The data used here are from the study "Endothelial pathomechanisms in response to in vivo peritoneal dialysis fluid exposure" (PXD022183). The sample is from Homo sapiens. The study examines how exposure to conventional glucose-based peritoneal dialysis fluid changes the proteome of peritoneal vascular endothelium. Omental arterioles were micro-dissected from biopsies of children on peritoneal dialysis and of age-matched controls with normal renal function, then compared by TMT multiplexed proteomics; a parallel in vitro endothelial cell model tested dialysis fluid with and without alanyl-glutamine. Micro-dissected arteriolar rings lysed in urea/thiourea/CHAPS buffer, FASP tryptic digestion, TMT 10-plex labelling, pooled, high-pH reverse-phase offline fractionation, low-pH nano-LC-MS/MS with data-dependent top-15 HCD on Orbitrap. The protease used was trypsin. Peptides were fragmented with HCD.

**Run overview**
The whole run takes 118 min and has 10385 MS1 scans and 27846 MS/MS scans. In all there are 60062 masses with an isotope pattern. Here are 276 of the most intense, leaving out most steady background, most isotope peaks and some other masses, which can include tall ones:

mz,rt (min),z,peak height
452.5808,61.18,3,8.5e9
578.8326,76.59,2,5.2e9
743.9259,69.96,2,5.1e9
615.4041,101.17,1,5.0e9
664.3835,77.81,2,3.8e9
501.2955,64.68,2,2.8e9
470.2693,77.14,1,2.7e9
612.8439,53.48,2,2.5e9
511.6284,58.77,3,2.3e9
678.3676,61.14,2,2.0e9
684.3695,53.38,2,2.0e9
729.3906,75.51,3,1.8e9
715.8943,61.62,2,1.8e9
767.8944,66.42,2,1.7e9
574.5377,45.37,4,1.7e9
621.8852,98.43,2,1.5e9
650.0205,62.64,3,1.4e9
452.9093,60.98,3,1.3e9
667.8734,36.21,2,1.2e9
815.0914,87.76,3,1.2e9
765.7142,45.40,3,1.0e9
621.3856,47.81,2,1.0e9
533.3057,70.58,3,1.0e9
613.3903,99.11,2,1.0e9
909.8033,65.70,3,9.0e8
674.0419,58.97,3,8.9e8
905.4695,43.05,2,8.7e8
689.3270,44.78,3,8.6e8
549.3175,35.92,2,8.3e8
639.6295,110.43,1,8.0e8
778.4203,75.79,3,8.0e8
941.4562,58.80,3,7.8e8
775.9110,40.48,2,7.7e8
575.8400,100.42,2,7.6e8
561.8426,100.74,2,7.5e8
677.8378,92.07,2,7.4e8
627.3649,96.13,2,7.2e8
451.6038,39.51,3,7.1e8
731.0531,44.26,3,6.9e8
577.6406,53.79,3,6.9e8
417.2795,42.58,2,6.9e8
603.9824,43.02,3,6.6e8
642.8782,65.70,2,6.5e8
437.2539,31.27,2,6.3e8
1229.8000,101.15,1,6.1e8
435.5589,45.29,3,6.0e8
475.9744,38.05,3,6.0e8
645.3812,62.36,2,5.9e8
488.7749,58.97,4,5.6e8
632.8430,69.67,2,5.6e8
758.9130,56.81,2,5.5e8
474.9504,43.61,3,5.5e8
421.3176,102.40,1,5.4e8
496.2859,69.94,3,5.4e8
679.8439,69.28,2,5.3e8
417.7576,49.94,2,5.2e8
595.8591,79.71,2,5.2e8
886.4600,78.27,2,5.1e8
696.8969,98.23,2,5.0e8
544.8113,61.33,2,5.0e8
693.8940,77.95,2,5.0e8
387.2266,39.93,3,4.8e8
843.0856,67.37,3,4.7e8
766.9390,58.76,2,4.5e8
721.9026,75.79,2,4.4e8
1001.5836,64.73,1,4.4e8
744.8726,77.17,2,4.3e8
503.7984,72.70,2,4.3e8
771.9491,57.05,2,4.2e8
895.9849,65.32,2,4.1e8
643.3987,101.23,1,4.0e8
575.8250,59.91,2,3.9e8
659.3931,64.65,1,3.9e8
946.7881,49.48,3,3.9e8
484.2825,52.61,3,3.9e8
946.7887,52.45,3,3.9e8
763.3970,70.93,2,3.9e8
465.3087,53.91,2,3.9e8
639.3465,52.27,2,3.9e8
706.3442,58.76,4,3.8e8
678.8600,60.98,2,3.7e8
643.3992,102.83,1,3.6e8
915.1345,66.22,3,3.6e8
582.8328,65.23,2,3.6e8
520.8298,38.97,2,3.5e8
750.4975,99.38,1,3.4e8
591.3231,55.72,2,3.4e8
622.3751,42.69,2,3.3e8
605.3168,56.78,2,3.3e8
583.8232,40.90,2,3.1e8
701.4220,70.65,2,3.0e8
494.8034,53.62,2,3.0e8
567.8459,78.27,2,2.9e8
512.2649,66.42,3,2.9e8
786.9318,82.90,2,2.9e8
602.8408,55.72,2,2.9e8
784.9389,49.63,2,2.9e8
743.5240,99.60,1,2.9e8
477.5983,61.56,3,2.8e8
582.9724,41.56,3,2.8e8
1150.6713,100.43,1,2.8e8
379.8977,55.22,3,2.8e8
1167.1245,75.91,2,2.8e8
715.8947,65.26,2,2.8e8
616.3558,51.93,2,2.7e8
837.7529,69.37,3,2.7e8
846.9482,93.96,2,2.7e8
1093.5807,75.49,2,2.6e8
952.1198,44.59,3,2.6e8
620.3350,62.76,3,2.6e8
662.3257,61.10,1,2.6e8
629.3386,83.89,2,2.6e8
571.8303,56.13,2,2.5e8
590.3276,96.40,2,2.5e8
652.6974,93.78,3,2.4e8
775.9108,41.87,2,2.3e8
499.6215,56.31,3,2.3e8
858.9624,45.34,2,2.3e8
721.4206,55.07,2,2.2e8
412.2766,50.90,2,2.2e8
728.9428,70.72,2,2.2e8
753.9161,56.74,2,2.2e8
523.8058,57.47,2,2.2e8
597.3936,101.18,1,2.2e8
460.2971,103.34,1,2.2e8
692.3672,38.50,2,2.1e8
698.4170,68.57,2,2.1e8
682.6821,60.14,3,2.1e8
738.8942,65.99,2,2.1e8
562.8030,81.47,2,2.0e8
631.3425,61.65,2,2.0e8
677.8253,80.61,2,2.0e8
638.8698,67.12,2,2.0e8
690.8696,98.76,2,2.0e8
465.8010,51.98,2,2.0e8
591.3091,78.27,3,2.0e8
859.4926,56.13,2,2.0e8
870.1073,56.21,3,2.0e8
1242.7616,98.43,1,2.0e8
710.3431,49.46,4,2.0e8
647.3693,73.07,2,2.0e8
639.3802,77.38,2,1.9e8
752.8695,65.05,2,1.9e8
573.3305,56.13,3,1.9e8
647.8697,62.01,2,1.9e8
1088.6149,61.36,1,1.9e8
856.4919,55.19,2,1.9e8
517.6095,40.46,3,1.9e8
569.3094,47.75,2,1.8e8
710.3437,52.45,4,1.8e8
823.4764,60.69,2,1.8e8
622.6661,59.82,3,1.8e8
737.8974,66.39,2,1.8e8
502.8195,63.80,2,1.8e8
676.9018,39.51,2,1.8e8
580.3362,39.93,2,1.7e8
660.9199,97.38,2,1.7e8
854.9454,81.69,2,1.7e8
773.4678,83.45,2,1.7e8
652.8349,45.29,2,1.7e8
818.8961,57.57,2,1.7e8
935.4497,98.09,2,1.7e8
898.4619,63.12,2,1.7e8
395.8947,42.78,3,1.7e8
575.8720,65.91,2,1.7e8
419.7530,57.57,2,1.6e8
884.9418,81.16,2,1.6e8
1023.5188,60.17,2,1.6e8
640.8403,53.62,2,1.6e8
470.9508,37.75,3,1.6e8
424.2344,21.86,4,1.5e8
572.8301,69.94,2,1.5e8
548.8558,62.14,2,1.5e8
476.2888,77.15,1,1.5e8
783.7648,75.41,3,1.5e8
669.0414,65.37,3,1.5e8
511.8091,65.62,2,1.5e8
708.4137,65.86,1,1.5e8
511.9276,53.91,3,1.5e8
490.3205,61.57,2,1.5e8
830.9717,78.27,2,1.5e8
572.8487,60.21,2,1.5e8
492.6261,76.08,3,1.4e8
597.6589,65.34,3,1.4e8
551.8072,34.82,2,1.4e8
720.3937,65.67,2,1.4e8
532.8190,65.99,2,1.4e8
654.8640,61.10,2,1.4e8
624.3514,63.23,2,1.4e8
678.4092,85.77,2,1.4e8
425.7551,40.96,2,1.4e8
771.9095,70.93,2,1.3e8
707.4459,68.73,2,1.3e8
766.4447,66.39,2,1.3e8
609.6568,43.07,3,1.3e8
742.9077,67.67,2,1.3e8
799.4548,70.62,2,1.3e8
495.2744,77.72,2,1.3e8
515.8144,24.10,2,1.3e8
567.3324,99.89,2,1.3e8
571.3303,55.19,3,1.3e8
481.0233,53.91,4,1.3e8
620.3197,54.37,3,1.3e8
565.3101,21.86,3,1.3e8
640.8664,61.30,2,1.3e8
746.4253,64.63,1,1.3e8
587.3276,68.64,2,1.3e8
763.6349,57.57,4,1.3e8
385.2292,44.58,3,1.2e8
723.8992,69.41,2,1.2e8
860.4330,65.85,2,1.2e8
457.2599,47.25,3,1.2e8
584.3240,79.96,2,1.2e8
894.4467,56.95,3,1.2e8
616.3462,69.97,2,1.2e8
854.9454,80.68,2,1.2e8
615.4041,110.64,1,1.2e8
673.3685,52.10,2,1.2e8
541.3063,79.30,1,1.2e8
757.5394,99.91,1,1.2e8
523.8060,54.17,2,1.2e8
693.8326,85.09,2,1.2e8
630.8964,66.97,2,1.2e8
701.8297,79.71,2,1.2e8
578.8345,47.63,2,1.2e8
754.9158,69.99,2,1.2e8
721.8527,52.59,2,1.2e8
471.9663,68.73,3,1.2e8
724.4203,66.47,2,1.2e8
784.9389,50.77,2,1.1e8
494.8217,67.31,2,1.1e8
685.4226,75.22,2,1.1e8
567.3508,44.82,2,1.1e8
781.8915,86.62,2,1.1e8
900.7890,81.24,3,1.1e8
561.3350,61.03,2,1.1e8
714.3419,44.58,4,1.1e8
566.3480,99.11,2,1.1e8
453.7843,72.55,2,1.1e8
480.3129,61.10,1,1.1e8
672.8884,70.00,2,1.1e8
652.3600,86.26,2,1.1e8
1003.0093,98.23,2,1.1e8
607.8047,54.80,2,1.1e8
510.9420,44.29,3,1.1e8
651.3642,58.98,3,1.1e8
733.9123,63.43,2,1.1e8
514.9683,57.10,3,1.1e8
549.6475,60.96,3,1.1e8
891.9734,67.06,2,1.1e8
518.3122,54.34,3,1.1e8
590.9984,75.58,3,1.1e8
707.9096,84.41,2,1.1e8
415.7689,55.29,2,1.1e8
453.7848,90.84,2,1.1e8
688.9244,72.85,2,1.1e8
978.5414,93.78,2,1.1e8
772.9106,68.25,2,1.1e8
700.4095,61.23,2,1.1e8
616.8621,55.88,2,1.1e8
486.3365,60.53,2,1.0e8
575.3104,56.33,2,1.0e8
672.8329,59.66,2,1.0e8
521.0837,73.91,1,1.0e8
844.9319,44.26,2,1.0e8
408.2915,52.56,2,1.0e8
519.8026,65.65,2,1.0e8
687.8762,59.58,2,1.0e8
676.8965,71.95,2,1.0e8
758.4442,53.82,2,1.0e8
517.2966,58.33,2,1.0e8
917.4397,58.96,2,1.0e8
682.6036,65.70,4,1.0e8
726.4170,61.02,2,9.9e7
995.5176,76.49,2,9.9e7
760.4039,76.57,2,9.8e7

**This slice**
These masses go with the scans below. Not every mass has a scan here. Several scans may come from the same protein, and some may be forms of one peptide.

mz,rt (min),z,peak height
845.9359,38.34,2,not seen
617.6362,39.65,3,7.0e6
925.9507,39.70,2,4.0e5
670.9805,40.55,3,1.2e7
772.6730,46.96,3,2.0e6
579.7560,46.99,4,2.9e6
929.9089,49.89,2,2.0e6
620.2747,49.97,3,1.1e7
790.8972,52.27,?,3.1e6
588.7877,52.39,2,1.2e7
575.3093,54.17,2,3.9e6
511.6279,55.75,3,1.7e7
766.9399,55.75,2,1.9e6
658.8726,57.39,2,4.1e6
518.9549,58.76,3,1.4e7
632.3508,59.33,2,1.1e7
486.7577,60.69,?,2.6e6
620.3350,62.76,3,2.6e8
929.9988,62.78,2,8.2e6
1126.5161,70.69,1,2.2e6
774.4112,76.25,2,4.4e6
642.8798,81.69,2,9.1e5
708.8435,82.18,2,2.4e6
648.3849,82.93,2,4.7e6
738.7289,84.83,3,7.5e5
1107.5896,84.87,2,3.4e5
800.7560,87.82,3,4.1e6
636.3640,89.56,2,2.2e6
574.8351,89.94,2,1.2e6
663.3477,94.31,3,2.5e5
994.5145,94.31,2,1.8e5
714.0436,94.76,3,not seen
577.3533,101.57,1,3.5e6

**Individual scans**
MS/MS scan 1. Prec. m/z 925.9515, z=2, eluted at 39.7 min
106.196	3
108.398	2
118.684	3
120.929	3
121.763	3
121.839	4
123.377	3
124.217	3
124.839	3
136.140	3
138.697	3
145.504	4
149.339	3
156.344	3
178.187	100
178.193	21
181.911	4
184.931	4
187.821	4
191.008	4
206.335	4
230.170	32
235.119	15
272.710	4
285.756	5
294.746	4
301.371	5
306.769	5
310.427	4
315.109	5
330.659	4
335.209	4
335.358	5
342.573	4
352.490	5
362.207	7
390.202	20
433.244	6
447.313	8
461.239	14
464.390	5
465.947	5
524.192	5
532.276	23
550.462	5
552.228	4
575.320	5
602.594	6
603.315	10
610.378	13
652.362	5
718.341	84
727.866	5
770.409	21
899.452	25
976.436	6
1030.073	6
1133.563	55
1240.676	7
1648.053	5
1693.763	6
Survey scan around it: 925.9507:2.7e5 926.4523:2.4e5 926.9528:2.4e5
What it could be:
- (+229.16)-C(+57.02)AAADPHEC(+57.02)YAK(+229.16), probability 99%
Source protein: Albumin (ALB, P02768)
Labelled peaks: y(2) = 447.313; y(3) = 610.378; y(4) = 770.409; y(5) = 899.452; y(7) = 1133.563; b(1) = 390.202; b(2) = 461.239; b(3) = 532.276; b(4) = 603.315; b(5) = 718.341; a(1) = 362.207; a(2) = 433.244; a(4) = 575.320; int(PH) = 235.119; int(PHEC(+57.02)) = 524.192; cleaved tag = 230.170

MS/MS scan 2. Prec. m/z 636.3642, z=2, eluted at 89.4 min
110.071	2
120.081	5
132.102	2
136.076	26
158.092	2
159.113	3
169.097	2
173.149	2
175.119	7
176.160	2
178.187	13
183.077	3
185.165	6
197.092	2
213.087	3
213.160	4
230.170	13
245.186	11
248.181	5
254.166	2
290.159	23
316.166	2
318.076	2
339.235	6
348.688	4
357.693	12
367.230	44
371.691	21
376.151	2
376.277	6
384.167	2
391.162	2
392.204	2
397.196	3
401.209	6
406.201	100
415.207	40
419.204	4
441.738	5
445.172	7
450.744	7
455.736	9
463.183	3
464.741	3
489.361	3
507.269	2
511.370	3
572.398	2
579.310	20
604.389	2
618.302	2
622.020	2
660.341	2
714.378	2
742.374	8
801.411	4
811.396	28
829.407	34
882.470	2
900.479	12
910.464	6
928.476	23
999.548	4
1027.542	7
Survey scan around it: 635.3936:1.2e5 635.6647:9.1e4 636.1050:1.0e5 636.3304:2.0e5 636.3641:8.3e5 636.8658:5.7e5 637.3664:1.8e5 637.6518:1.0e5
What it could be:
- (+229.16)-HPDYSVVLL, probability 99%
Source protein: Albumin (ALB, P02768)
Labelled peaks: y(1) = 132.102; y(2) = 245.186; b(1) = 367.230; b(3) = 579.310; b(4) = 742.374; b(4)++ = 371.691; b(5) = 829.407; b(5)++ = 415.207; b(6) = 928.476; b(6)++ = 464.741; b(7) = 1027.542; b(5)-H2O = 811.396; b(5)-H2O++ = 406.201; b(6)-H2O = 910.464; b(6)-H2O++ = 455.736; a(1) = 339.235; a(4) = 714.378; a(5) = 801.411; a(6) = 900.479; a(7) = 999.548; int(VL-CO) = 185.165; int(PD) = 213.087; int(VL) = 213.160; int(PDY) = 376.151; int(PDYS) = 463.183; Imm-H = 110.071; Imm-Y = 136.076; cleaved tag = 230.170

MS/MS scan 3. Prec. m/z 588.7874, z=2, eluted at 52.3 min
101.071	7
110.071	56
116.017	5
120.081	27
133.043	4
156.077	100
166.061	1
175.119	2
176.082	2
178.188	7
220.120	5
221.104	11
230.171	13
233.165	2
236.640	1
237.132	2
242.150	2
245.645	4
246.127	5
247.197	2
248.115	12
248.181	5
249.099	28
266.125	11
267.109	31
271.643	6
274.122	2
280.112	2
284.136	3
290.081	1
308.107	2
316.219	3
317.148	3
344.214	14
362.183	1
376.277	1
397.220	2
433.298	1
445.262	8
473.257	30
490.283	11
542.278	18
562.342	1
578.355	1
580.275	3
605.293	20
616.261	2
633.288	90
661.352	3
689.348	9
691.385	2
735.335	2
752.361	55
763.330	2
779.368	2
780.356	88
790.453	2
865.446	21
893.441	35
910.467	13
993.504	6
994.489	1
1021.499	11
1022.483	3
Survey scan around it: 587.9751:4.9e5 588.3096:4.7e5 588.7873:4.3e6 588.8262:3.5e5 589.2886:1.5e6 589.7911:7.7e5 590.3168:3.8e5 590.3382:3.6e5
What it could be:
- (+229.16)-NEC(+57.02)FLQH, probability 99%
Source protein: Albumin (ALB, P02768)
Labelled peaks: y(1) = 156.077; y(2) = 284.136; y(3) = 397.220; b(1) = 344.214; b(2) = 473.257; b(3) = 633.288; b(4) = 780.356; b(5) = 893.441; b(6) = 1021.499; y(2)-H2O = 266.125; y(2)-NH3 = 267.109; b(3)-NH3 = 616.261; b(4)-NH3 = 763.330; a(1) = 316.219; a(2) = 445.262; a(3) = 605.293; a(4) = 752.361; a(5) = 865.446; a(6) = 993.504; prec-NH3++ = 580.275; int(LQ) = 242.150; int(C(+57.02)F-CO) = 280.112; int(EC(+57.02)) = 290.081; int(C(+57.02)F) = 308.107; Imm-Q = 101.071; Imm-H = 110.071; Imm-F = 120.081; Imm-C(cam) = 133.043; cleaved tag = 230.171

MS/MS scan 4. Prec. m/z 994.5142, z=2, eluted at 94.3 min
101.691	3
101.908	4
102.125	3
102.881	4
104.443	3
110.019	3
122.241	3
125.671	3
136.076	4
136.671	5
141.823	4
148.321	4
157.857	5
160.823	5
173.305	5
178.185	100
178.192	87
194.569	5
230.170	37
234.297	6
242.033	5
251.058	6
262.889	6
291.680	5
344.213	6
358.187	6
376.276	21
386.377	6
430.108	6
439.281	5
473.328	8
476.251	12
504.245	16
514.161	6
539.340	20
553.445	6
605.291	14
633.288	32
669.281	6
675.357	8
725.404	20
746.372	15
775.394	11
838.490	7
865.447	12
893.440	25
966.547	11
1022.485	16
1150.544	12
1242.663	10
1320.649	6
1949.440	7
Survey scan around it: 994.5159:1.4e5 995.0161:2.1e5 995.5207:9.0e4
What it could be:
- (+229.16)-NC(+57.02)ELFEQLGEYK(+229.16), probability 99%
Source protein: Albumin (ALB, P02768)
Labelled peaks: y(1) = 376.276; y(2) = 539.340; y(4) = 725.404; y(5) = 838.490; y(6) = 966.547; y(8) = 1242.663; b(1) = 344.213; b(2) = 504.245; b(3) = 633.288; b(4) = 746.372; b(5) = 893.440; b(6) = 1022.485; b(7) = 1150.544; b(9) = 1320.649; a(2) = 476.251; a(3) = 605.291; a(5) = 865.447; Imm-Y = 136.076; cleaved tag = 230.170

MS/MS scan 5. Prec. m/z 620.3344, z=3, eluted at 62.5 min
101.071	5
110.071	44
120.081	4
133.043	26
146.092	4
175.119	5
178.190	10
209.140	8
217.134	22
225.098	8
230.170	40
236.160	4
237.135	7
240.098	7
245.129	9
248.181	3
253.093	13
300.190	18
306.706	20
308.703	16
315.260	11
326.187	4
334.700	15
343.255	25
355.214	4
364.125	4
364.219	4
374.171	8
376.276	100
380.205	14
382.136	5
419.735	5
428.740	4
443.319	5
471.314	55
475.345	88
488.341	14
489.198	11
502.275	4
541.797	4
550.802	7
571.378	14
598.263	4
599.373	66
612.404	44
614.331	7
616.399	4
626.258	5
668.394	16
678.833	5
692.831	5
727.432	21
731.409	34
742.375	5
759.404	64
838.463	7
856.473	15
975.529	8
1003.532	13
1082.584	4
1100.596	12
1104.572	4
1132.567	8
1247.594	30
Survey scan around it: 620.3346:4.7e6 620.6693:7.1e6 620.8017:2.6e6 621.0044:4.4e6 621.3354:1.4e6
What it could be:
- (+229.16)-LQQC(+57.02)PFEDHVK(+229.16), probability 99%
Source protein: Albumin (ALB, P02768)
Labelled peaks: y(1) = 376.276; y(2) = 475.345; y(3) = 612.404; y(3)++ = 306.706; y(4) = 727.432; y(4)++ = 364.219; y(5) = 856.473; y(5)++ = 428.740; y(6)++ = 502.275; y(7) = 1100.596; y(7)++ = 550.802; b(1) = 343.255; b(2) = 471.314; b(3) = 599.373; b(4) = 759.404; b(6) = 1003.532; b(7) = 1132.567; b(8) = 1247.594; b(9)++ = 692.831; y(4)-H2O++ = 355.214; y(5)-H2O = 838.463; y(5)-H2O++ = 419.735; y(7)-H2O = 1082.584; y(7)-H2O++ = 541.797; a(1) = 315.260; a(2) = 443.319; a(3) = 571.378; a(4) = 731.409; a(6) = 975.529; a(7) = 1104.572; prec-H2O+++ = 614.331; int(HV-CO) = 209.140; int(PF-CO) = 217.134; int(DH-CO) = 225.098; int(HV) = 237.135; int(PF) = 245.129; int(DH) = 253.093; int(EDH-H2O) = 364.125; int(PFE) = 374.171; int(EDH) = 382.136; int(PFED) = 489.198; int(PFEDH) = 626.258; Imm-Q = 101.071; Imm-H = 110.071; Imm-F = 120.081; Imm-C(cam) = 133.043; cleaved tag = 230.170

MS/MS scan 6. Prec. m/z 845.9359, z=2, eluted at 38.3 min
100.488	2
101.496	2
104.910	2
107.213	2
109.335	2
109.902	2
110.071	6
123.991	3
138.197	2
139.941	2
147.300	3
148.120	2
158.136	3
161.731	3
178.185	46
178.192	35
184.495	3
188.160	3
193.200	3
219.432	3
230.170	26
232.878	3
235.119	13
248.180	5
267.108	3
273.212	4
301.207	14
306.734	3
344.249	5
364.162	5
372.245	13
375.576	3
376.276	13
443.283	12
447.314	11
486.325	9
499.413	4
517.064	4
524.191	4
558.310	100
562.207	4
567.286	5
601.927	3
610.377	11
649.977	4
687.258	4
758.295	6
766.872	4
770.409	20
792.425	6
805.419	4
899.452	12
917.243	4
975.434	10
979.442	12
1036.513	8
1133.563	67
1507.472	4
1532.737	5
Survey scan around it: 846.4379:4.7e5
Against scan 1, the neutral mass is about 160.03 Da lighter. Shared peaks include scan 1's y(2), y(3), y(4), y(5) and y(7). Shifted by that mass: that scan's b(2) to 301.207 (b(1) here), b(3) to 372.245 (b(2) here), b(4) to 443.283 (b(3) here), b(5) to 558.310 (b(4) here).
What it could be:
- (+229.16)-AAADPHEC(+57.02)YAK(+229.16), probability 99%
Source protein: Albumin (ALB, P02768)
Labelled peaks: y(1) = 376.276; y(2) = 447.314; y(3) = 610.377; y(4) = 770.409; y(5) = 899.452; y(6) = 1036.513; y(7) = 1133.563; y(7)++ = 567.286; b(1) = 301.207; b(2) = 372.245; b(3) = 443.283; b(4) = 558.310; b(6) = 792.425; a(1) = 273.212; a(2) = 344.249; int(PH) = 235.119; int(HE) = 267.108; int(PHE) = 364.162; int(PHEC(+57.02)) = 524.191; int(PHEC(+57.02)Y) = 687.258; int(PHEC(+57.02)YA) = 758.295; Imm-H = 110.071; cleaved tag = 230.170

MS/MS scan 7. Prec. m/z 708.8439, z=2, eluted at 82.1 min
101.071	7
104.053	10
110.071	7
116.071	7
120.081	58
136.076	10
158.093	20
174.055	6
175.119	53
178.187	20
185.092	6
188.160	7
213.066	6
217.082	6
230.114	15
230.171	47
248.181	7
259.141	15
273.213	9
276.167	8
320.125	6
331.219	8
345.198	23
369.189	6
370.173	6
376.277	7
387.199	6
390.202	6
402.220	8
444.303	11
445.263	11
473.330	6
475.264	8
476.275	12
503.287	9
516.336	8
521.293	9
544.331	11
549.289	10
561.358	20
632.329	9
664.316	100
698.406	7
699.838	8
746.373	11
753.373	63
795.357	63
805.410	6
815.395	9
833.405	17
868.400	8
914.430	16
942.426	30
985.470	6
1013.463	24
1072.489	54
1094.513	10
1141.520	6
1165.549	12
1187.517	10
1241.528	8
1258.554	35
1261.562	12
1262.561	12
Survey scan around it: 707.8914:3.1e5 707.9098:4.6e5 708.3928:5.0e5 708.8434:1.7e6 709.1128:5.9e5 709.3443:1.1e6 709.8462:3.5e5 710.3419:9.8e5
What it could be:
- (+229.16)-DGFDMFAQTR, probability 99%
Source protein: TOM1-like protein 2 (TOM1L2, Q6ZVM7)
Labelled peaks: y(1) = 175.119; y(2) = 276.167; y(4) = 475.264; y(6) = 753.373; y(7) = 868.400; y(9) = 1072.489; b(1) = 345.198; b(2) = 402.220; b(3) = 549.289; b(4) = 664.316; b(5) = 795.357; b(6) = 942.426; b(7) = 1013.463; b(8) = 1141.520; y(1)-NH3 = 158.093; y(2)-NH3 = 259.141; y(3)-NH3 = 387.199; a(3) = 521.293; a(6) = 914.430; a(7) = 985.470; prec-H2O++ = 699.838; int(QT) = 230.114; int(GFD) = 320.125; Imm-Q = 101.071; Imm-M = 104.053; Imm-F = 120.081; cleaved tag = 230.171

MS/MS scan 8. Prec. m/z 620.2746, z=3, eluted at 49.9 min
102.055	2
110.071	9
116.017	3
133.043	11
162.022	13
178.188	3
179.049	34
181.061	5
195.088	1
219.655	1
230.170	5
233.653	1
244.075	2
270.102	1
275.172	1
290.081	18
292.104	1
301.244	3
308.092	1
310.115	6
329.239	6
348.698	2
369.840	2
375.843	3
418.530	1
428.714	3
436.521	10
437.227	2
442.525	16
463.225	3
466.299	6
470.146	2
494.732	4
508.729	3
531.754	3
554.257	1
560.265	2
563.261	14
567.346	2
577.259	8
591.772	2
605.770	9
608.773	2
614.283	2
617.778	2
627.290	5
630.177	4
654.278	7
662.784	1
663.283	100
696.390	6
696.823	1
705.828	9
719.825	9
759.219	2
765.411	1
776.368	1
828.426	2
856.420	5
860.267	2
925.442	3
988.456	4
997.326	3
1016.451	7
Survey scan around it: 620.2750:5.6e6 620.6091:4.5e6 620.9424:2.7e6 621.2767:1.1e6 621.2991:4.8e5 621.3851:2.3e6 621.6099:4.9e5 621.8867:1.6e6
What it could be:
- (+229.16)-VHTEC(+57.02)C(+57.02)HGDLLEC(+57.02), probability 99%
Source protein: Albumin (ALB, P02768)
Labelled peaks: y(1) = 179.049; y(2) = 308.092; b(1) = 329.239; b(2) = 466.299; b(2)++ = 233.653; b(3) = 567.346; b(4) = 696.390; b(4)++ = 348.698; b(5) = 856.420; b(5)++ = 428.714; b(6) = 1016.451; b(6)++ = 508.729; b(7)++ = 577.259; b(8)++ = 605.770; b(9)++ = 663.283; b(10)++ = 719.825; b(11)++ = 776.368; y(2)-H2O = 290.081; b(3)-H2O++ = 275.172; b(9)-H2O++ = 654.278; a(1) = 301.244; a(5) = 828.426; a(6) = 988.456; int(HG) = 195.088; int(HGD) = 310.115; int(C(+57.02)HGD) = 470.146; Imm-E = 102.055; Imm-H = 110.071; Imm-C(cam) = 133.043; cleaved tag = 230.170

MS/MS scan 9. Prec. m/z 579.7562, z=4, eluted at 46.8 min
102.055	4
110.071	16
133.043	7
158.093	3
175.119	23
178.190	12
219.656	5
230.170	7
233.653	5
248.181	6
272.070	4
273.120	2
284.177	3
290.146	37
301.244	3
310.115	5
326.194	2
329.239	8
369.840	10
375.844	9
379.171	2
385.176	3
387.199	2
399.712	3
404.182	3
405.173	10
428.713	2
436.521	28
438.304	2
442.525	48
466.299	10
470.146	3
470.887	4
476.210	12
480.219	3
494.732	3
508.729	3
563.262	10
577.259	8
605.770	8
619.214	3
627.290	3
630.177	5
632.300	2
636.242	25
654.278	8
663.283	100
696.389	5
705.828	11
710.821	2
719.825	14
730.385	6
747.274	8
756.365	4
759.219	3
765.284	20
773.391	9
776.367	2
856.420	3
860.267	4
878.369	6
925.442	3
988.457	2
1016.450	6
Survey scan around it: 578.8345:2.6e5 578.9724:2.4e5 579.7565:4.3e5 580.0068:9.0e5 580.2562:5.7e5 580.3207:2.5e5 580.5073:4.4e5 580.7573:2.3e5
Compared with scan 8, the neutral mass is about 457.19 Da heavier. The peaks in common include that scan's b(5)++, b(6), b(6)++, b(7)++, b(8)++, b(9)++, b(10)++ and b(11)++. Moved by the same mass: scan 8's y(1) to 636.242 (y(5) here), y(2) to 765.284 (y(6) here).
What it could be:
- (+229.16)-VHTEC(+57.02)C(+57.02)HGDLLEC(+57.02)ADDR, probability 99%
Source protein: Albumin (ALB, P02768)
Labelled peaks: y(1) = 175.119; y(2) = 290.146; y(3) = 405.173; y(4) = 476.210; y(5) = 636.242; y(6) = 765.284; y(7) = 878.369; b(1) = 329.239; b(2) = 466.299; b(2)++ = 233.653; b(3)++ = 284.177; b(4) = 696.389; b(5) = 856.420; b(5)++ = 428.713; b(6) = 1016.450; b(6)++ = 508.729; b(7)++ = 577.259; b(7)+++ = 385.176; b(8)++ = 605.770; b(8)+++ = 404.182; b(9)++ = 663.283; b(9)+++ = 442.525; b(10)++ = 719.825; b(10)+++ = 480.219; b(11)++ = 776.367; y(1)-NH3 = 158.093; y(2)-NH3 = 273.120; y(5)-NH3 = 619.214; y(5)-NH3++ = 310.115; y(6)-H2O = 747.274; b(9)-H2O++ = 654.278; b(10)-H2O++ = 710.821; a(1) = 301.244; a(2) = 438.304; a(6) = 988.457; int(C(+57.02)HGD) = 470.146; Imm-E = 102.055; Imm-H = 110.071; Imm-C(cam) = 133.043; cleaved tag = 230.170

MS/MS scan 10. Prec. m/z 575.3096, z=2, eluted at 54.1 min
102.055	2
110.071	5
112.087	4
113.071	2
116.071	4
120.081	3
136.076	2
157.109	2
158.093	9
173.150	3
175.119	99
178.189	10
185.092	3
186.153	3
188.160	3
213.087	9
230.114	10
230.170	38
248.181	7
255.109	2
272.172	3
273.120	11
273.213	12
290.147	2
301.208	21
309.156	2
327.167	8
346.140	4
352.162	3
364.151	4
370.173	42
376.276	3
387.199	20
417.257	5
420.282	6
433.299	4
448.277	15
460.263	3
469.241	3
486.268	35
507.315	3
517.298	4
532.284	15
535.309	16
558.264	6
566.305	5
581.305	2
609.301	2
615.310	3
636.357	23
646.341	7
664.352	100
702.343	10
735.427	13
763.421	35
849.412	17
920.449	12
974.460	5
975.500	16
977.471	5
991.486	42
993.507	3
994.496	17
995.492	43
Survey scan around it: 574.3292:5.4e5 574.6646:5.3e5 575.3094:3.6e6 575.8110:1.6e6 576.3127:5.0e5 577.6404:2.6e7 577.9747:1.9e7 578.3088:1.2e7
What it could be:
- (+229.16)-AFSEVPDR, probability 99%
Source protein: Transmembrane protein 119 (TMEM119, Q4V9L6)
Labelled peaks: y(1) = 175.119; y(2) = 290.147; y(3) = 387.199; y(4) = 486.268; y(5) = 615.310; y(6) = 702.343; y(7) = 849.412; b(1) = 301.208; b(2) = 448.277; b(3) = 535.309; b(4) = 664.352; b(5) = 763.421; b(7) = 975.500; y(1)-H2O = 157.109; y(1)-NH3 = 158.093; y(2)-NH3 = 273.120; y(3)-NH3 = 370.173; y(4)-NH3 = 469.241; b(3)-H2O = 517.298; b(4)-H2O = 646.341; a(1) = 273.213; a(2) = 420.282; a(3) = 507.315; a(4) = 636.357; a(5) = 735.427; prec-H2O++ = 566.305; int(PD-CO) = 185.092; int(PD) = 213.087; int(FSE-H2O) = 346.140; int(FSE) = 364.151; Imm-E = 102.055; Imm-R-NH3 = 112.087; Imm-F = 120.081; cleaved tag = 230.170

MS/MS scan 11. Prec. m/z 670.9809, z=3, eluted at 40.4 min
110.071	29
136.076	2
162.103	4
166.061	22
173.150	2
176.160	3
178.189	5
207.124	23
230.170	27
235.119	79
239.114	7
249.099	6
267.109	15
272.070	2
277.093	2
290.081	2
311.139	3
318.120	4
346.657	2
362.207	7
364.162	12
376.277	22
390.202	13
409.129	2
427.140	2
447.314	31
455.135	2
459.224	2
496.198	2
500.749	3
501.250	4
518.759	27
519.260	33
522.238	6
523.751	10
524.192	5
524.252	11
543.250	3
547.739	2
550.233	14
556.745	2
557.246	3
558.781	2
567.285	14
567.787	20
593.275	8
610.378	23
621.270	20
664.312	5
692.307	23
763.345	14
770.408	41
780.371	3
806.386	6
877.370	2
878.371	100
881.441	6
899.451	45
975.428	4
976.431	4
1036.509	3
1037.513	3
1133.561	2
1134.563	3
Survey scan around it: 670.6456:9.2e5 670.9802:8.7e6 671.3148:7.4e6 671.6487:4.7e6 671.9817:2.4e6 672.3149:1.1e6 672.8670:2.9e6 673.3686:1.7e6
Against scan 1, the neutral mass is about 160.03 Da heavier. The peaks in common include scan 1's b(1), y(2), y(3), y(4), y(5) and y(7). Shifted by that mass: that scan's b(2) to 621.270 (b(3) here), b(3) to 692.307 (b(4) here), b(4) to 763.345 (b(5) here), b(5) to 878.371 (b(6) here).
What it could be:
- (+229.16)-C(+57.02)C(+57.02)AAADPHEC(+57.02)YAK(+229.16), probability 99%
Source protein: Albumin (ALB, P02768)
Labelled peaks: y(1) = 376.277; y(2) = 447.314; y(3) = 610.378; y(4) = 770.408; y(5) = 899.451; y(6) = 1036.509; y(6)++ = 518.759; y(7) = 1133.561; y(7)++ = 567.285; b(1) = 390.202; b(2) = 550.233; b(3) = 621.270; b(4) = 692.307; b(5) = 763.345; b(6) = 878.371; b(7) = 975.428; b(8)++ = 556.745; y(5)-H2O = 881.441; b(8)-H2O++ = 547.739; a(1) = 362.207; a(2) = 522.238; a(3) = 593.275; a(4) = 664.312; int(PH-CO) = 207.124; int(PH) = 235.119; int(HE-CO) = 239.114; int(HE-H2O) = 249.099; int(HE) = 267.109; int(EC(+57.02)-H2O) = 272.070; int(EC(+57.02)) = 290.081; int(PHE) = 364.162; int(HEC(+57.02)-H2O) = 409.129; int(HEC(+57.02)) = 427.140; int(PHEC(+57.02)) = 524.192; Imm-H = 110.071; Imm-Y = 136.076; cleaved tag = 230.170; y(6)++ M+1 = 519.260; b(8)++ M+1 = 557.246; y(7)++ M+1 = 567.787; b(7) M+1 = 976.431; y(6) M+1 = 1037.513; y(7) M+1 = 1134.563

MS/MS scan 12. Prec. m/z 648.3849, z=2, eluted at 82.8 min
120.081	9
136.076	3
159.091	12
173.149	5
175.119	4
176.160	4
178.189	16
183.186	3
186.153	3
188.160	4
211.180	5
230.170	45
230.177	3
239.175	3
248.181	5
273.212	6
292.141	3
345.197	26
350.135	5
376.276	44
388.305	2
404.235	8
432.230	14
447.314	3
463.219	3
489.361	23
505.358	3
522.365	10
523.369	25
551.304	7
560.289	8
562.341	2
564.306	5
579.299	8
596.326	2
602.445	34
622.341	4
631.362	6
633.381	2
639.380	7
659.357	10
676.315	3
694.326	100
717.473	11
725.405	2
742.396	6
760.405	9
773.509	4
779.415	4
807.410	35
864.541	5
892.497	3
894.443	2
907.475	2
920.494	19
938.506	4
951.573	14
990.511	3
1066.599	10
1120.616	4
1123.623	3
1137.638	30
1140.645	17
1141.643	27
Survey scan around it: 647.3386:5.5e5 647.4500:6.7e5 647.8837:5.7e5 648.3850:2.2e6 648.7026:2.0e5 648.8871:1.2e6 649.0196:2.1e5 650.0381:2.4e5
What it could be:
- (+229.16)-DSFDIIK(+229.16), probability 99%
Source protein: Fibulin-1 (FBLN1, P23142)
Labelled peaks: y(1) = 376.276; y(2) = 489.361; y(3) = 602.445; y(4) = 717.473; y(5) = 864.541; y(6) = 951.573; b(1) = 345.197; b(2) = 432.230; b(3) = 579.299; b(4) = 694.326; b(5) = 807.410; b(6) = 920.494; b(4)-H2O = 676.315; a(2) = 404.235; a(3) = 551.304; a(5) = 779.415; a(6) = 892.497; prec-H2O++ = 639.380; int(SFD) = 350.135; int(SFDI) = 463.219; Imm-F = 120.081; cleaved tag = 230.170

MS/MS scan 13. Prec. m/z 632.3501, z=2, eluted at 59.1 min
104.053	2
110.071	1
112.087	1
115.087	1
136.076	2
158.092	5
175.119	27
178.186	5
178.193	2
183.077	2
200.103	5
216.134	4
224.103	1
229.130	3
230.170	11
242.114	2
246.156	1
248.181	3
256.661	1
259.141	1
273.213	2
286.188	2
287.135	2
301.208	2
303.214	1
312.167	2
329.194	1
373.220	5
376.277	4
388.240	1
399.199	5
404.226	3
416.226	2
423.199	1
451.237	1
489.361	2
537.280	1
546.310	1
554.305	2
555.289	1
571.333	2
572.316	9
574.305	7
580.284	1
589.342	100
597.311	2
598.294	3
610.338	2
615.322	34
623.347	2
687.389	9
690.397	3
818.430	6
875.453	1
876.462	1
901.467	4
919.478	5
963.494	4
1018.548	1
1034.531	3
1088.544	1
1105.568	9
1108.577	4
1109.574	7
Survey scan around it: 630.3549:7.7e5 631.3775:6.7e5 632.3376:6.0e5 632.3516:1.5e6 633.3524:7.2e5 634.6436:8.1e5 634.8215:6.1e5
What it could be:
- (+229.16)-ASGELMTVAR, probability 99%
Source protein: Glutamate--cysteine ligase catalytic subunit (GCLC, P48506)
Labelled peaks: y(1) = 175.119; y(2) = 246.156; y(6) = 690.397; y(8) = 876.462; y(9) = 963.494; b(1) = 301.208; b(2) = 388.240; b(4) = 574.305; b(5) = 687.389; b(6) = 818.430; b(7) = 919.478; b(8) = 1018.548; y(1)-NH3 = 158.092; y(2)-NH3 = 229.130; b(7)-H2O = 901.467; a(1) = 273.213; a(4) = 546.310; prec-H2O++ = 623.347; Imm-M = 104.053; Imm-R-NH3 = 112.087; cleaved tag = 230.170

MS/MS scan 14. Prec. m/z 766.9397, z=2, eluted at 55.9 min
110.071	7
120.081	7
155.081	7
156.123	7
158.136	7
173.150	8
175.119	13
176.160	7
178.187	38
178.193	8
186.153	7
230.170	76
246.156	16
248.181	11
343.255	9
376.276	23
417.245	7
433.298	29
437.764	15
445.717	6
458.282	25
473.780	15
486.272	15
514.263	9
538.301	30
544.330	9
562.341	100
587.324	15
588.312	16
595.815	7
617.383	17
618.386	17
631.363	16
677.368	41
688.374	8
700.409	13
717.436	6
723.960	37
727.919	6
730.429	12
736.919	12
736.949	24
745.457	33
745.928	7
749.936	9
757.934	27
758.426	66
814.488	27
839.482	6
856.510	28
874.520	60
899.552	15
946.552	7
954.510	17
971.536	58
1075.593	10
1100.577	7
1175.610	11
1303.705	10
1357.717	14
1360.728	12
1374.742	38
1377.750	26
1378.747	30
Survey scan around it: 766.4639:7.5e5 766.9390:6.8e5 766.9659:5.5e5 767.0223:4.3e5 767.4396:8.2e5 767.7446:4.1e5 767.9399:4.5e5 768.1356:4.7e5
What it could be:
- (+229.16)-LDELRDEGK(+229.16), probability 99%
Source protein: Albumin (ALB, P02768)
Labelled peaks: y(1) = 376.276; y(2) = 433.298; y(3) = 562.341; y(4) = 677.368; y(6) = 946.552; y(6)++ = 473.780; y(7) = 1075.593; y(7)++ = 538.301; y(8)++ = 595.815; b(1) = 343.255; b(2) = 458.282; b(3) = 587.324; b(4) = 700.409; b(5) = 856.510; b(6) = 971.536; b(6)++ = 486.272; b(7) = 1100.577; y(3)-H2O = 544.330; b(5)-NH3 = 839.482; b(6)-NH3 = 954.510; prec-H2O++ = 757.934; prec-NH3++ = 758.426; int(DELR) = 514.263; cleaved tag = 230.170

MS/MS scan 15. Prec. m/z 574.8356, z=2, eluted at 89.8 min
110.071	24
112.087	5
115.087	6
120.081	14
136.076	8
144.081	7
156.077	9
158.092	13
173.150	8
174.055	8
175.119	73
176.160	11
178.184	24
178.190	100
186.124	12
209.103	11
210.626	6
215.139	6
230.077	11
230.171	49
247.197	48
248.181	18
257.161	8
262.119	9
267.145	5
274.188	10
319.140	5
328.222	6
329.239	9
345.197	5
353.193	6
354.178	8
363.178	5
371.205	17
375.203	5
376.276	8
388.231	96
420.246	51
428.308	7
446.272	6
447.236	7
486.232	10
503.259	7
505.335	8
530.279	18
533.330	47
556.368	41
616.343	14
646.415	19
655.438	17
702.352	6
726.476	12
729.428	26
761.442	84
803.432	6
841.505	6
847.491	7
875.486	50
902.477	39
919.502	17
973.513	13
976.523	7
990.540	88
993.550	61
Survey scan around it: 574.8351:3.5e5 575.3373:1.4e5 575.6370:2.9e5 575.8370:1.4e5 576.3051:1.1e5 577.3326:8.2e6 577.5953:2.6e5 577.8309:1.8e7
What it could be:
- (+229.16)-W(+3.99)LLDNVR, probability 90%
Source protein: Glycerol kinase 3 (GK3, Q14409) (or a close relative)
Labelled peaks: y(1) = 175.119; y(2) = 274.188; y(3) = 388.231; y(4) = 503.259; y(5) = 616.343; y(6) = 729.428; b(1) = 420.246; b(2) = 533.330; b(3) = 646.415; b(4) = 761.442; b(5) = 875.486; y(1)-NH3 = 158.092; y(2)-NH3 = 257.161; y(3)-NH3 = 371.205; y(4)-NH3 = 486.232; a(2) = 505.335; a(5) = 847.491; Imm-R-NH3 = 112.087; cleaved tag = 230.171

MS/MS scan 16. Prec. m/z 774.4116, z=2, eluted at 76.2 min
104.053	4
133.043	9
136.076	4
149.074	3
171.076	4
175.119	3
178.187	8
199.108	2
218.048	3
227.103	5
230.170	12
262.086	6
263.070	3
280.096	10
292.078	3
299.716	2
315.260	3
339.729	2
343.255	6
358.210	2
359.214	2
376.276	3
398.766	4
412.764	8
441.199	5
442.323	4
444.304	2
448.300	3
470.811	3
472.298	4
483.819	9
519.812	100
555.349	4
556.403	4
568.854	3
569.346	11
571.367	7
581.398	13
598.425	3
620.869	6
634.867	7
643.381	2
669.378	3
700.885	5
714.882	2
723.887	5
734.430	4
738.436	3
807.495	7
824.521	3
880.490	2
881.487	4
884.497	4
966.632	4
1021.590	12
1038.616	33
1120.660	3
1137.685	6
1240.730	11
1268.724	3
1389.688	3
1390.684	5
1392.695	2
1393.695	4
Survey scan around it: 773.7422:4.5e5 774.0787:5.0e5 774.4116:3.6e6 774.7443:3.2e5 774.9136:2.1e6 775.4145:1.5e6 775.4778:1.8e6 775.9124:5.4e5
What it could be:
- (+229.16)-LVRPEVDVMC(+57.02)T, probability 99%
Source protein: Albumin (ALB, P02768)
Labelled peaks: y(2) = 280.096; b(1) = 343.255; b(2) = 442.323; b(3) = 598.425; b(5) = 824.521; b(5)++ = 412.764; b(7) = 1038.616; b(7)++ = 519.812; b(8) = 1137.685; b(8)++ = 569.346; b(9) = 1268.724; b(9)++ = 634.867; b(10)++ = 714.882; y(2)-H2O = 262.086; b(3)-NH3 = 581.398; b(5)-NH3 = 807.495; b(7)-NH3 = 1021.590; b(8)-NH3 = 1120.660; a(1) = 315.260; a(9) = 1240.730; int(PE-CO) = 199.108; int(PE) = 227.103; int(MC(+57.02)) = 292.078; int(PEVD) = 441.199; Imm-M = 104.053; Imm-C(cam) = 133.043; cleaved tag = 230.170

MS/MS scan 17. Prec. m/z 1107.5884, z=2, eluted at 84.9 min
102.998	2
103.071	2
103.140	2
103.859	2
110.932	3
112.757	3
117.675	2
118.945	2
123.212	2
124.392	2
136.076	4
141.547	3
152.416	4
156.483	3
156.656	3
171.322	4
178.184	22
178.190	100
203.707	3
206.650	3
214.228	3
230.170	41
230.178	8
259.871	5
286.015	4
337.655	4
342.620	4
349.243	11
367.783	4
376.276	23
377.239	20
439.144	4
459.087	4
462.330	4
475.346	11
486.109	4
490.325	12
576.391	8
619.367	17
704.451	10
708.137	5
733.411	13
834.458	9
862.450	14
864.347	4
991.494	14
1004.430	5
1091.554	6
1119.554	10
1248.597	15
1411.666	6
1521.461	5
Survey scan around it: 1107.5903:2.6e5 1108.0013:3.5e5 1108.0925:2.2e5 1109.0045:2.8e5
What it could be:
- (+229.16)-FIENEEQEYVQTVK(+229.16), probability 99%
Source protein: Annexin A1 (ANXA1, P04083)
Labelled peaks: y(1) = 376.276; y(2) = 475.346; y(3) = 576.391; y(4) = 704.451; b(1) = 377.239; b(2) = 490.325; b(3) = 619.367; b(4) = 733.411; b(5) = 862.450; b(6) = 991.494; b(7) = 1119.554; b(8) = 1248.597; b(9) = 1411.666; a(1) = 349.243; a(2) = 462.330; a(5) = 834.458; a(7) = 1091.554; Imm-Y = 136.076; cleaved tag = 230.170

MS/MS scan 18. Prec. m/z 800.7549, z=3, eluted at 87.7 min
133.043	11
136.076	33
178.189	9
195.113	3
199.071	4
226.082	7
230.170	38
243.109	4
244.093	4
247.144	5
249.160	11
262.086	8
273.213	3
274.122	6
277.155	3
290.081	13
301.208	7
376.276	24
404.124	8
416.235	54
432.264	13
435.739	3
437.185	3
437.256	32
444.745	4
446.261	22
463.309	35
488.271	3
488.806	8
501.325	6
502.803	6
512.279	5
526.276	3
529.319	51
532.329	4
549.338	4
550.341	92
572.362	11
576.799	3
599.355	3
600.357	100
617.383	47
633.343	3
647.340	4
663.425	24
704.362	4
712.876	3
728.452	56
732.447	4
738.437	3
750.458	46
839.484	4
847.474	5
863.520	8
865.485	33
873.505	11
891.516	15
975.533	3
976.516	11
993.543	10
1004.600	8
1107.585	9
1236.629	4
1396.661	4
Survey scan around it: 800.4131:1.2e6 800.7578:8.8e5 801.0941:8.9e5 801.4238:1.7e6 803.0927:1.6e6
What it could be:
- ADLAK(+229.16)YIC(+57.02)ENQDSISSK(+229.16), probability 99%
Source protein: Albumin (ALB, P02768)
Labelled peaks: y(1) = 376.276; y(2) = 463.309; y(3) = 550.341; y(4) = 663.425; y(5) = 750.458; y(6) = 865.485; y(7) = 993.543; y(8) = 1107.585; y(9) = 1236.629; y(10) = 1396.661; b(5) = 728.452; b(6) = 891.516; b(6)++ = 446.261; b(7) = 1004.600; b(7)++ = 502.803; b(9)++ = 647.340; b(10)++ = 704.362; y(3)-H2O = 532.329; y(5)-H2O = 732.447; y(6)-H2O = 847.474; y(7)-H2O = 975.533; y(7)-NH3 = 976.516; y(7)-H2O++ = 488.271; b(6)-H2O = 873.505; b(6)-H2O++ = 437.256; a(6) = 863.520; int(EN-H2O) = 226.082; int(NQ) = 243.109; int(EN) = 244.093; int(YI-CO) = 249.160; int(C(+57.02)E-CO) = 262.086; int(IC(+57.02)) = 274.122; int(YI) = 277.155; int(C(+57.02)E) = 290.081; int(C(+57.02)EN) = 404.124; int(YIC(+57.02)) = 437.185; Imm-C(cam) = 133.043; Imm-Y = 136.076; cleaved tag = 230.170

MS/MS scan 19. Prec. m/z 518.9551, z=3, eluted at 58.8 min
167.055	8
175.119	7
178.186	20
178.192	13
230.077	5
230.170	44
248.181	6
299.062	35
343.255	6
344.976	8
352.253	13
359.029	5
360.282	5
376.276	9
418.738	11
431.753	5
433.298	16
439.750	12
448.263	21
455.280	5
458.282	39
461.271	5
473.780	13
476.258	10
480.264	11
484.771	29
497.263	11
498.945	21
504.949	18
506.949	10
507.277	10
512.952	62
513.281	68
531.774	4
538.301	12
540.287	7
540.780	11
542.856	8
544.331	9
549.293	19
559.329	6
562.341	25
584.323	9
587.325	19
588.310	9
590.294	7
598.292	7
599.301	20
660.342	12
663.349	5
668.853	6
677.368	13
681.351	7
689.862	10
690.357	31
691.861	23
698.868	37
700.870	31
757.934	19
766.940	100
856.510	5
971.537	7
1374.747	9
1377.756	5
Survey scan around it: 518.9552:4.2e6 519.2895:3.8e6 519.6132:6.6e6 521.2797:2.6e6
Relative to scan 14, the neutral mass is about 21.98 Da heavier. Shared peaks include scan 14's b(1), b(2), b(3), b(5), y(1), y(2) and y(3). Moved by the same mass, divided by the ion's charge: that scan's b(6)++ to 497.263, y(6)++ to 484.771, y(7)++ to 549.293.
What it could be:
- (+229.16)-LDELRDEGK(+229.16) + a sodium ion in place of a proton (+21.982 Da) (site open), probability 90%
Source protein: Albumin (ALB, P02768)
Labelled peaks: y(1) = 376.276; y(2) = 433.298; y(3) = 562.341; y(6)++ = 484.771; y(7)++ = 549.293; b(1) = 343.255; b(2) = 458.282; b(3) = 587.325; b(5) = 856.510; b(6)++ = 497.263; b(8)++ = 590.294; y(3)-H2O = 544.331; y(6)-NH3++ = 476.258; y(7)-H2O++ = 540.287; y(7)-NH3++ = 540.780; y(8)-NH3++ = 598.292; a(3) = 559.329; prec-H2O+++ = 512.952; prec-NH3+++ = 513.281; cleaved tag = 230.170

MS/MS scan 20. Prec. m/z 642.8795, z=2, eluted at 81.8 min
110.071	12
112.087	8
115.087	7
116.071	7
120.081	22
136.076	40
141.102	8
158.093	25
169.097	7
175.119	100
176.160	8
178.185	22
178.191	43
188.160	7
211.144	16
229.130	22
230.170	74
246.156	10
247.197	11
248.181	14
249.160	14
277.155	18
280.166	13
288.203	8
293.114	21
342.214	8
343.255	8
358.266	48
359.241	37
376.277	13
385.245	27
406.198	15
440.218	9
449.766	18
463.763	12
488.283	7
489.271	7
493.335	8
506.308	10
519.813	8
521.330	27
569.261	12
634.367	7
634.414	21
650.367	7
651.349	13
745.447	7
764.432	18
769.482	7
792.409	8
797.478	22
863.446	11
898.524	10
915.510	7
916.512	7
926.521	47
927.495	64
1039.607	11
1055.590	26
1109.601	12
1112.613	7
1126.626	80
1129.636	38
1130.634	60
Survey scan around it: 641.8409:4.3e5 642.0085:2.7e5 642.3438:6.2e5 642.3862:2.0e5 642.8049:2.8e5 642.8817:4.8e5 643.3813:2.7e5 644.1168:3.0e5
What it could be:
- (+229.16)-KYLYEIAR, probability 75%
- K(+229.16)YLYEIAR, probability 20%
Localization is not certain.
Source protein: Albumin (ALB, P02768)
Labelled peaks under the best match: y(1) = 175.119; y(2) = 246.156; y(3) = 359.241; y(4) = 488.283; y(5) = 651.349; y(6) = 764.432; y(7) = 927.495; b(1) = 358.266; b(2) = 521.330; b(3) = 634.414; b(4) = 797.478; b(5) = 926.521; b(5)++ = 463.763; b(6) = 1039.607; y(1)-NH3 = 158.093; y(2)-NH3 = 229.130; y(3)-NH3 = 342.214; a(2) = 493.335; a(4) = 769.482; a(5) = 898.524; prec-NH3++ = 634.367; int(YL-CO) = 249.160; int(YL) = 277.155; int(YE) = 293.114; int(LYE) = 406.198; int(YLY) = 440.218; int(YLYE) = 569.261; Imm-R-NH3 = 112.087; Imm-Y = 136.076; cleaved tag = 230.170

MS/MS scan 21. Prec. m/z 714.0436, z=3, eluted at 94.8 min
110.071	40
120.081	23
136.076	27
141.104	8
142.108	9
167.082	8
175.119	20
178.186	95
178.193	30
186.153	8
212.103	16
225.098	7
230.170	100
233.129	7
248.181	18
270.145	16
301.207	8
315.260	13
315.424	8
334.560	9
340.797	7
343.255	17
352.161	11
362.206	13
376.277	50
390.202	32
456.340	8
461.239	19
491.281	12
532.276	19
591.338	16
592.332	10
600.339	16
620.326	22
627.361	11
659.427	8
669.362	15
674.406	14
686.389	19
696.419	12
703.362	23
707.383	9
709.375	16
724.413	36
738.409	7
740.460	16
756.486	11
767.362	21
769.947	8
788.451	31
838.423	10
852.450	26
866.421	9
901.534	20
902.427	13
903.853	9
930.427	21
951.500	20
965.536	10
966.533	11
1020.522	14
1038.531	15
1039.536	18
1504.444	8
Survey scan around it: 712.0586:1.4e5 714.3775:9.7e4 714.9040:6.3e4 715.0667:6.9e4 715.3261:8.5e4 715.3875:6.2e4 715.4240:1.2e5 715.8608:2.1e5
What it could be:
- (+229.16)-TM(+15.99)LFNIHSLEW(+31.99)DK(+229.16), probability 90%
Source protein: Glycerol kinase 3 (GK3, Q14409) (or a close relative)
Labelled peaks: y(1) = 376.277; y(3) = 709.375; y(4) = 838.423; y(5) = 951.500; y(6) = 1038.531; b(3) = 591.338; b(4) = 738.409; b(5) = 852.450; b(6) = 965.536; y(6)-H2O = 1020.522; b(4)-CH4SO = 674.406; b(5)-CH4SO = 788.451; b(6)-CH4SO = 901.534; Imm-H = 110.071; Imm-F = 120.081; cleaved tag = 230.170; b(6) M+1 = 966.533; y(6) M+1 = 1039.536

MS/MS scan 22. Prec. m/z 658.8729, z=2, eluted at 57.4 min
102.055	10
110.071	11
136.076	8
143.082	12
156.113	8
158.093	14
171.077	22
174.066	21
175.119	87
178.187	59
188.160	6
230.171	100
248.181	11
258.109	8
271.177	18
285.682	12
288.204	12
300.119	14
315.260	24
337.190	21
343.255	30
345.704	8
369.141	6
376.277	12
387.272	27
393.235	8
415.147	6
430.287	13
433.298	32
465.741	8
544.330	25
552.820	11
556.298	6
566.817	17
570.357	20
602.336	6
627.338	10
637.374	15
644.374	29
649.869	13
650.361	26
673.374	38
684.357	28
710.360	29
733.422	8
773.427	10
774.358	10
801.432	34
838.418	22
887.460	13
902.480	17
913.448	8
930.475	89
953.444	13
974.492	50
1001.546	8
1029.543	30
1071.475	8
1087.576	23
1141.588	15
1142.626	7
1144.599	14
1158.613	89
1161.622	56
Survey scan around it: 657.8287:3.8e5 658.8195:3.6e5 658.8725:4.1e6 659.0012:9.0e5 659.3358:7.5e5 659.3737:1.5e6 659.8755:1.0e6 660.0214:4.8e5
What it could be:
- (+229.16)-LSNEQEVLR, probability 99%
Source protein: Transmembrane protein 143 (TMEM143, Q96AN5)
Labelled peaks: y(1) = 175.119; y(2) = 288.204; y(3) = 387.272; y(5) = 644.374; y(7) = 887.460; y(8) = 974.492; b(1) = 343.255; b(2) = 430.287; b(3) = 544.330; b(4) = 673.374; b(5) = 801.432; b(6) = 930.475; b(7) = 1029.543; b(8) = 1142.626; y(1)-NH3 = 158.093; y(2)-NH3 = 271.177; b(6)-NH3 = 913.448; a(1) = 315.260; a(6) = 902.480; a(7) = 1001.546; prec-H2O++ = 649.869; prec-NH3++ = 650.361; int(EQ) = 258.109; Imm-E = 102.055; cleaved tag = 230.171

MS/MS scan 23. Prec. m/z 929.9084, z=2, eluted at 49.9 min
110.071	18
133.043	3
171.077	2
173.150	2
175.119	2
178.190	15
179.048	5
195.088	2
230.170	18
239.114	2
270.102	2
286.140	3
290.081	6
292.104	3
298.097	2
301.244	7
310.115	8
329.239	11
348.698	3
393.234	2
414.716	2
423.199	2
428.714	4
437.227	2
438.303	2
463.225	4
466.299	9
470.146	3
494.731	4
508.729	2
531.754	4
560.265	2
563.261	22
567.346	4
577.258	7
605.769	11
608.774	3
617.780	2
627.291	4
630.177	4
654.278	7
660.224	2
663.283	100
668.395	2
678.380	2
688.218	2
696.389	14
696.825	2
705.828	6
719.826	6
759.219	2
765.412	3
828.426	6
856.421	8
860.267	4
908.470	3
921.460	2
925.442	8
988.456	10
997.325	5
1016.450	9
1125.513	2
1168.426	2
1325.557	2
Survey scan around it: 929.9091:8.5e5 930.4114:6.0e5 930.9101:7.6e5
The same neutral mass as scan 8, in a different charge state and at about the same time. Recurring here: that scan's b(5), b(6), b(6)++, b(7)++, b(8)++, b(9)++, b(10)++ and y(1).
What it could be:
- (+229.16)-VHTEC(+57.02)C(+57.02)HGDLLEC(+57.02), probability 99%
Source protein: Albumin (ALB, P02768)
Labelled peaks: y(1) = 179.048; b(1) = 329.239; b(2) = 466.299; b(3) = 567.346; b(4) = 696.389; b(5) = 856.421; b(6) = 1016.450; b(6)++ = 508.729; b(7)++ = 577.258; b(8)++ = 605.769; b(9) = 1325.557; b(9)++ = 663.283; b(10)++ = 719.826; y(2)-H2O = 290.081; b(4)-H2O = 678.380; b(9)-H2O++ = 654.278; a(1) = 301.244; a(2) = 438.303; a(4) = 668.395; a(5) = 828.426; a(6) = 988.456; int(HG) = 195.088; int(HT) = 239.114; int(C(+57.02)H-CO) = 270.102; int(GDL) = 286.140; int(C(+57.02)H) = 298.097; int(HGD) = 310.115; int(HGDL) = 423.199; int(C(+57.02)HGD) = 470.146; Imm-H = 110.071; Imm-C(cam) = 133.043; cleaved tag = 230.170

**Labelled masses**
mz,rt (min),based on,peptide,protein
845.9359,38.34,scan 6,(+229.16)-AAADPHEC(+57.02)YAK(+229.16),ALB
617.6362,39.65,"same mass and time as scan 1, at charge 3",(+229.16)-C(+57.02)AAADPHEC(+57.02)YAK(+229.16),ALB
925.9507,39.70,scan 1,(+229.16)-C(+57.02)AAADPHEC(+57.02)YAK(+229.16),ALB
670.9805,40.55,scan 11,(+229.16)-C(+57.02)C(+57.02)AAADPHEC(+57.02)YAK(+229.16),ALB
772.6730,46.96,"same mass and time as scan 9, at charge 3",(+229.16)-VHTEC(+57.02)C(+57.02)HGDLLEC(+57.02)ADDR,ALB
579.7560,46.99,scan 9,(+229.16)-VHTEC(+57.02)C(+57.02)HGDLLEC(+57.02)ADDR,ALB
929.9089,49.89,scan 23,(+229.16)-VHTEC(+57.02)C(+57.02)HGDLLEC(+57.02),ALB
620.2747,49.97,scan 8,(+229.16)-VHTEC(+57.02)C(+57.02)HGDLLEC(+57.02),ALB
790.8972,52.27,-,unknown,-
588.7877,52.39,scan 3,(+229.16)-NEC(+57.02)FLQH,ALB
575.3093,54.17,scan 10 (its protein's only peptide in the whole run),(+229.16)-AFSEVPDR,TMEM119 (rests on one peptide)
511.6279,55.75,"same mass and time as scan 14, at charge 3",(+229.16)-LDELRDEGK(+229.16),ALB
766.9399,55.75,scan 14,(+229.16)-LDELRDEGK(+229.16),ALB
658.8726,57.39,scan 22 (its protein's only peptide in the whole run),(+229.16)-LSNEQEVLR,TMEM143 (rests on one peptide)
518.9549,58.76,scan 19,(+229.16)-LDELRDEGK(+229.16) with a sodium ion in place of a proton (+21.982 Da); the site is not settled,ALB
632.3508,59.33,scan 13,(+229.16)-ASGELMTVAR,GCLC
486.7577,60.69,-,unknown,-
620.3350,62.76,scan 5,(+229.16)-LQQC(+57.02)PFEDHVK(+229.16),ALB
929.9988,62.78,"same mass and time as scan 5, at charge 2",(+229.16)-LQQC(+57.02)PFEDHVK(+229.16),ALB
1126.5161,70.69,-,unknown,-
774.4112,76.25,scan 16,(+229.16)-LVRPEVDVMC(+57.02)T,ALB
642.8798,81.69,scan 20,(+229.16)-KYLYEIAR (site uncertain),ALB
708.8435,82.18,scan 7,(+229.16)-DGFDMFAQTR,TOM1L2
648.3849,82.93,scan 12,(+229.16)-DSFDIIK(+229.16),FBLN1
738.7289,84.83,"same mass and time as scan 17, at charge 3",(+229.16)-FIENEEQEYVQTVK(+229.16),ANXA1
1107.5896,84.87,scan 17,(+229.16)-FIENEEQEYVQTVK(+229.16),ANXA1
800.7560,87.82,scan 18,ADLAK(+229.16)YIC(+57.02)ENQDSISSK(+229.16),ALB
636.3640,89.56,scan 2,(+229.16)-HPDYSVVLL,ALB
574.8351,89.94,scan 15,(+229.16)-W(+3.99)LLDNVR,GK3 (or a close relative)
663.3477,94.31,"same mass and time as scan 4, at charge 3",(+229.16)-NC(+57.02)ELFEQLGEYK(+229.16),ALB
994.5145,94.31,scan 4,(+229.16)-NC(+57.02)ELFEQLGEYK(+229.16),ALB
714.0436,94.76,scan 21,(+229.16)-TM(+15.99)LFNIHSLEW(+31.99)DK(+229.16),GK3 (or a close relative)
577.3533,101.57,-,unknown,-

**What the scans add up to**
- Scans 1, 2, 3, 4, 5, 6, 8, 9, 11, 14, 16, 18, 19, 20 and 23: 13 peptides of Albumin (ALB, P02768). These scans cover residues 55-65, 123-129, 139-149, 161-168, 206-214, 265-298, 362-370, 384-396 and 415-426 of its 609 residues.
- Scans 15 and 21: 2 peptides of Glycerol kinase 3 (GK3, Q14409). These scans cover residues 156-162 and 205-217 of its 553 residues. Each could also come from a close relative.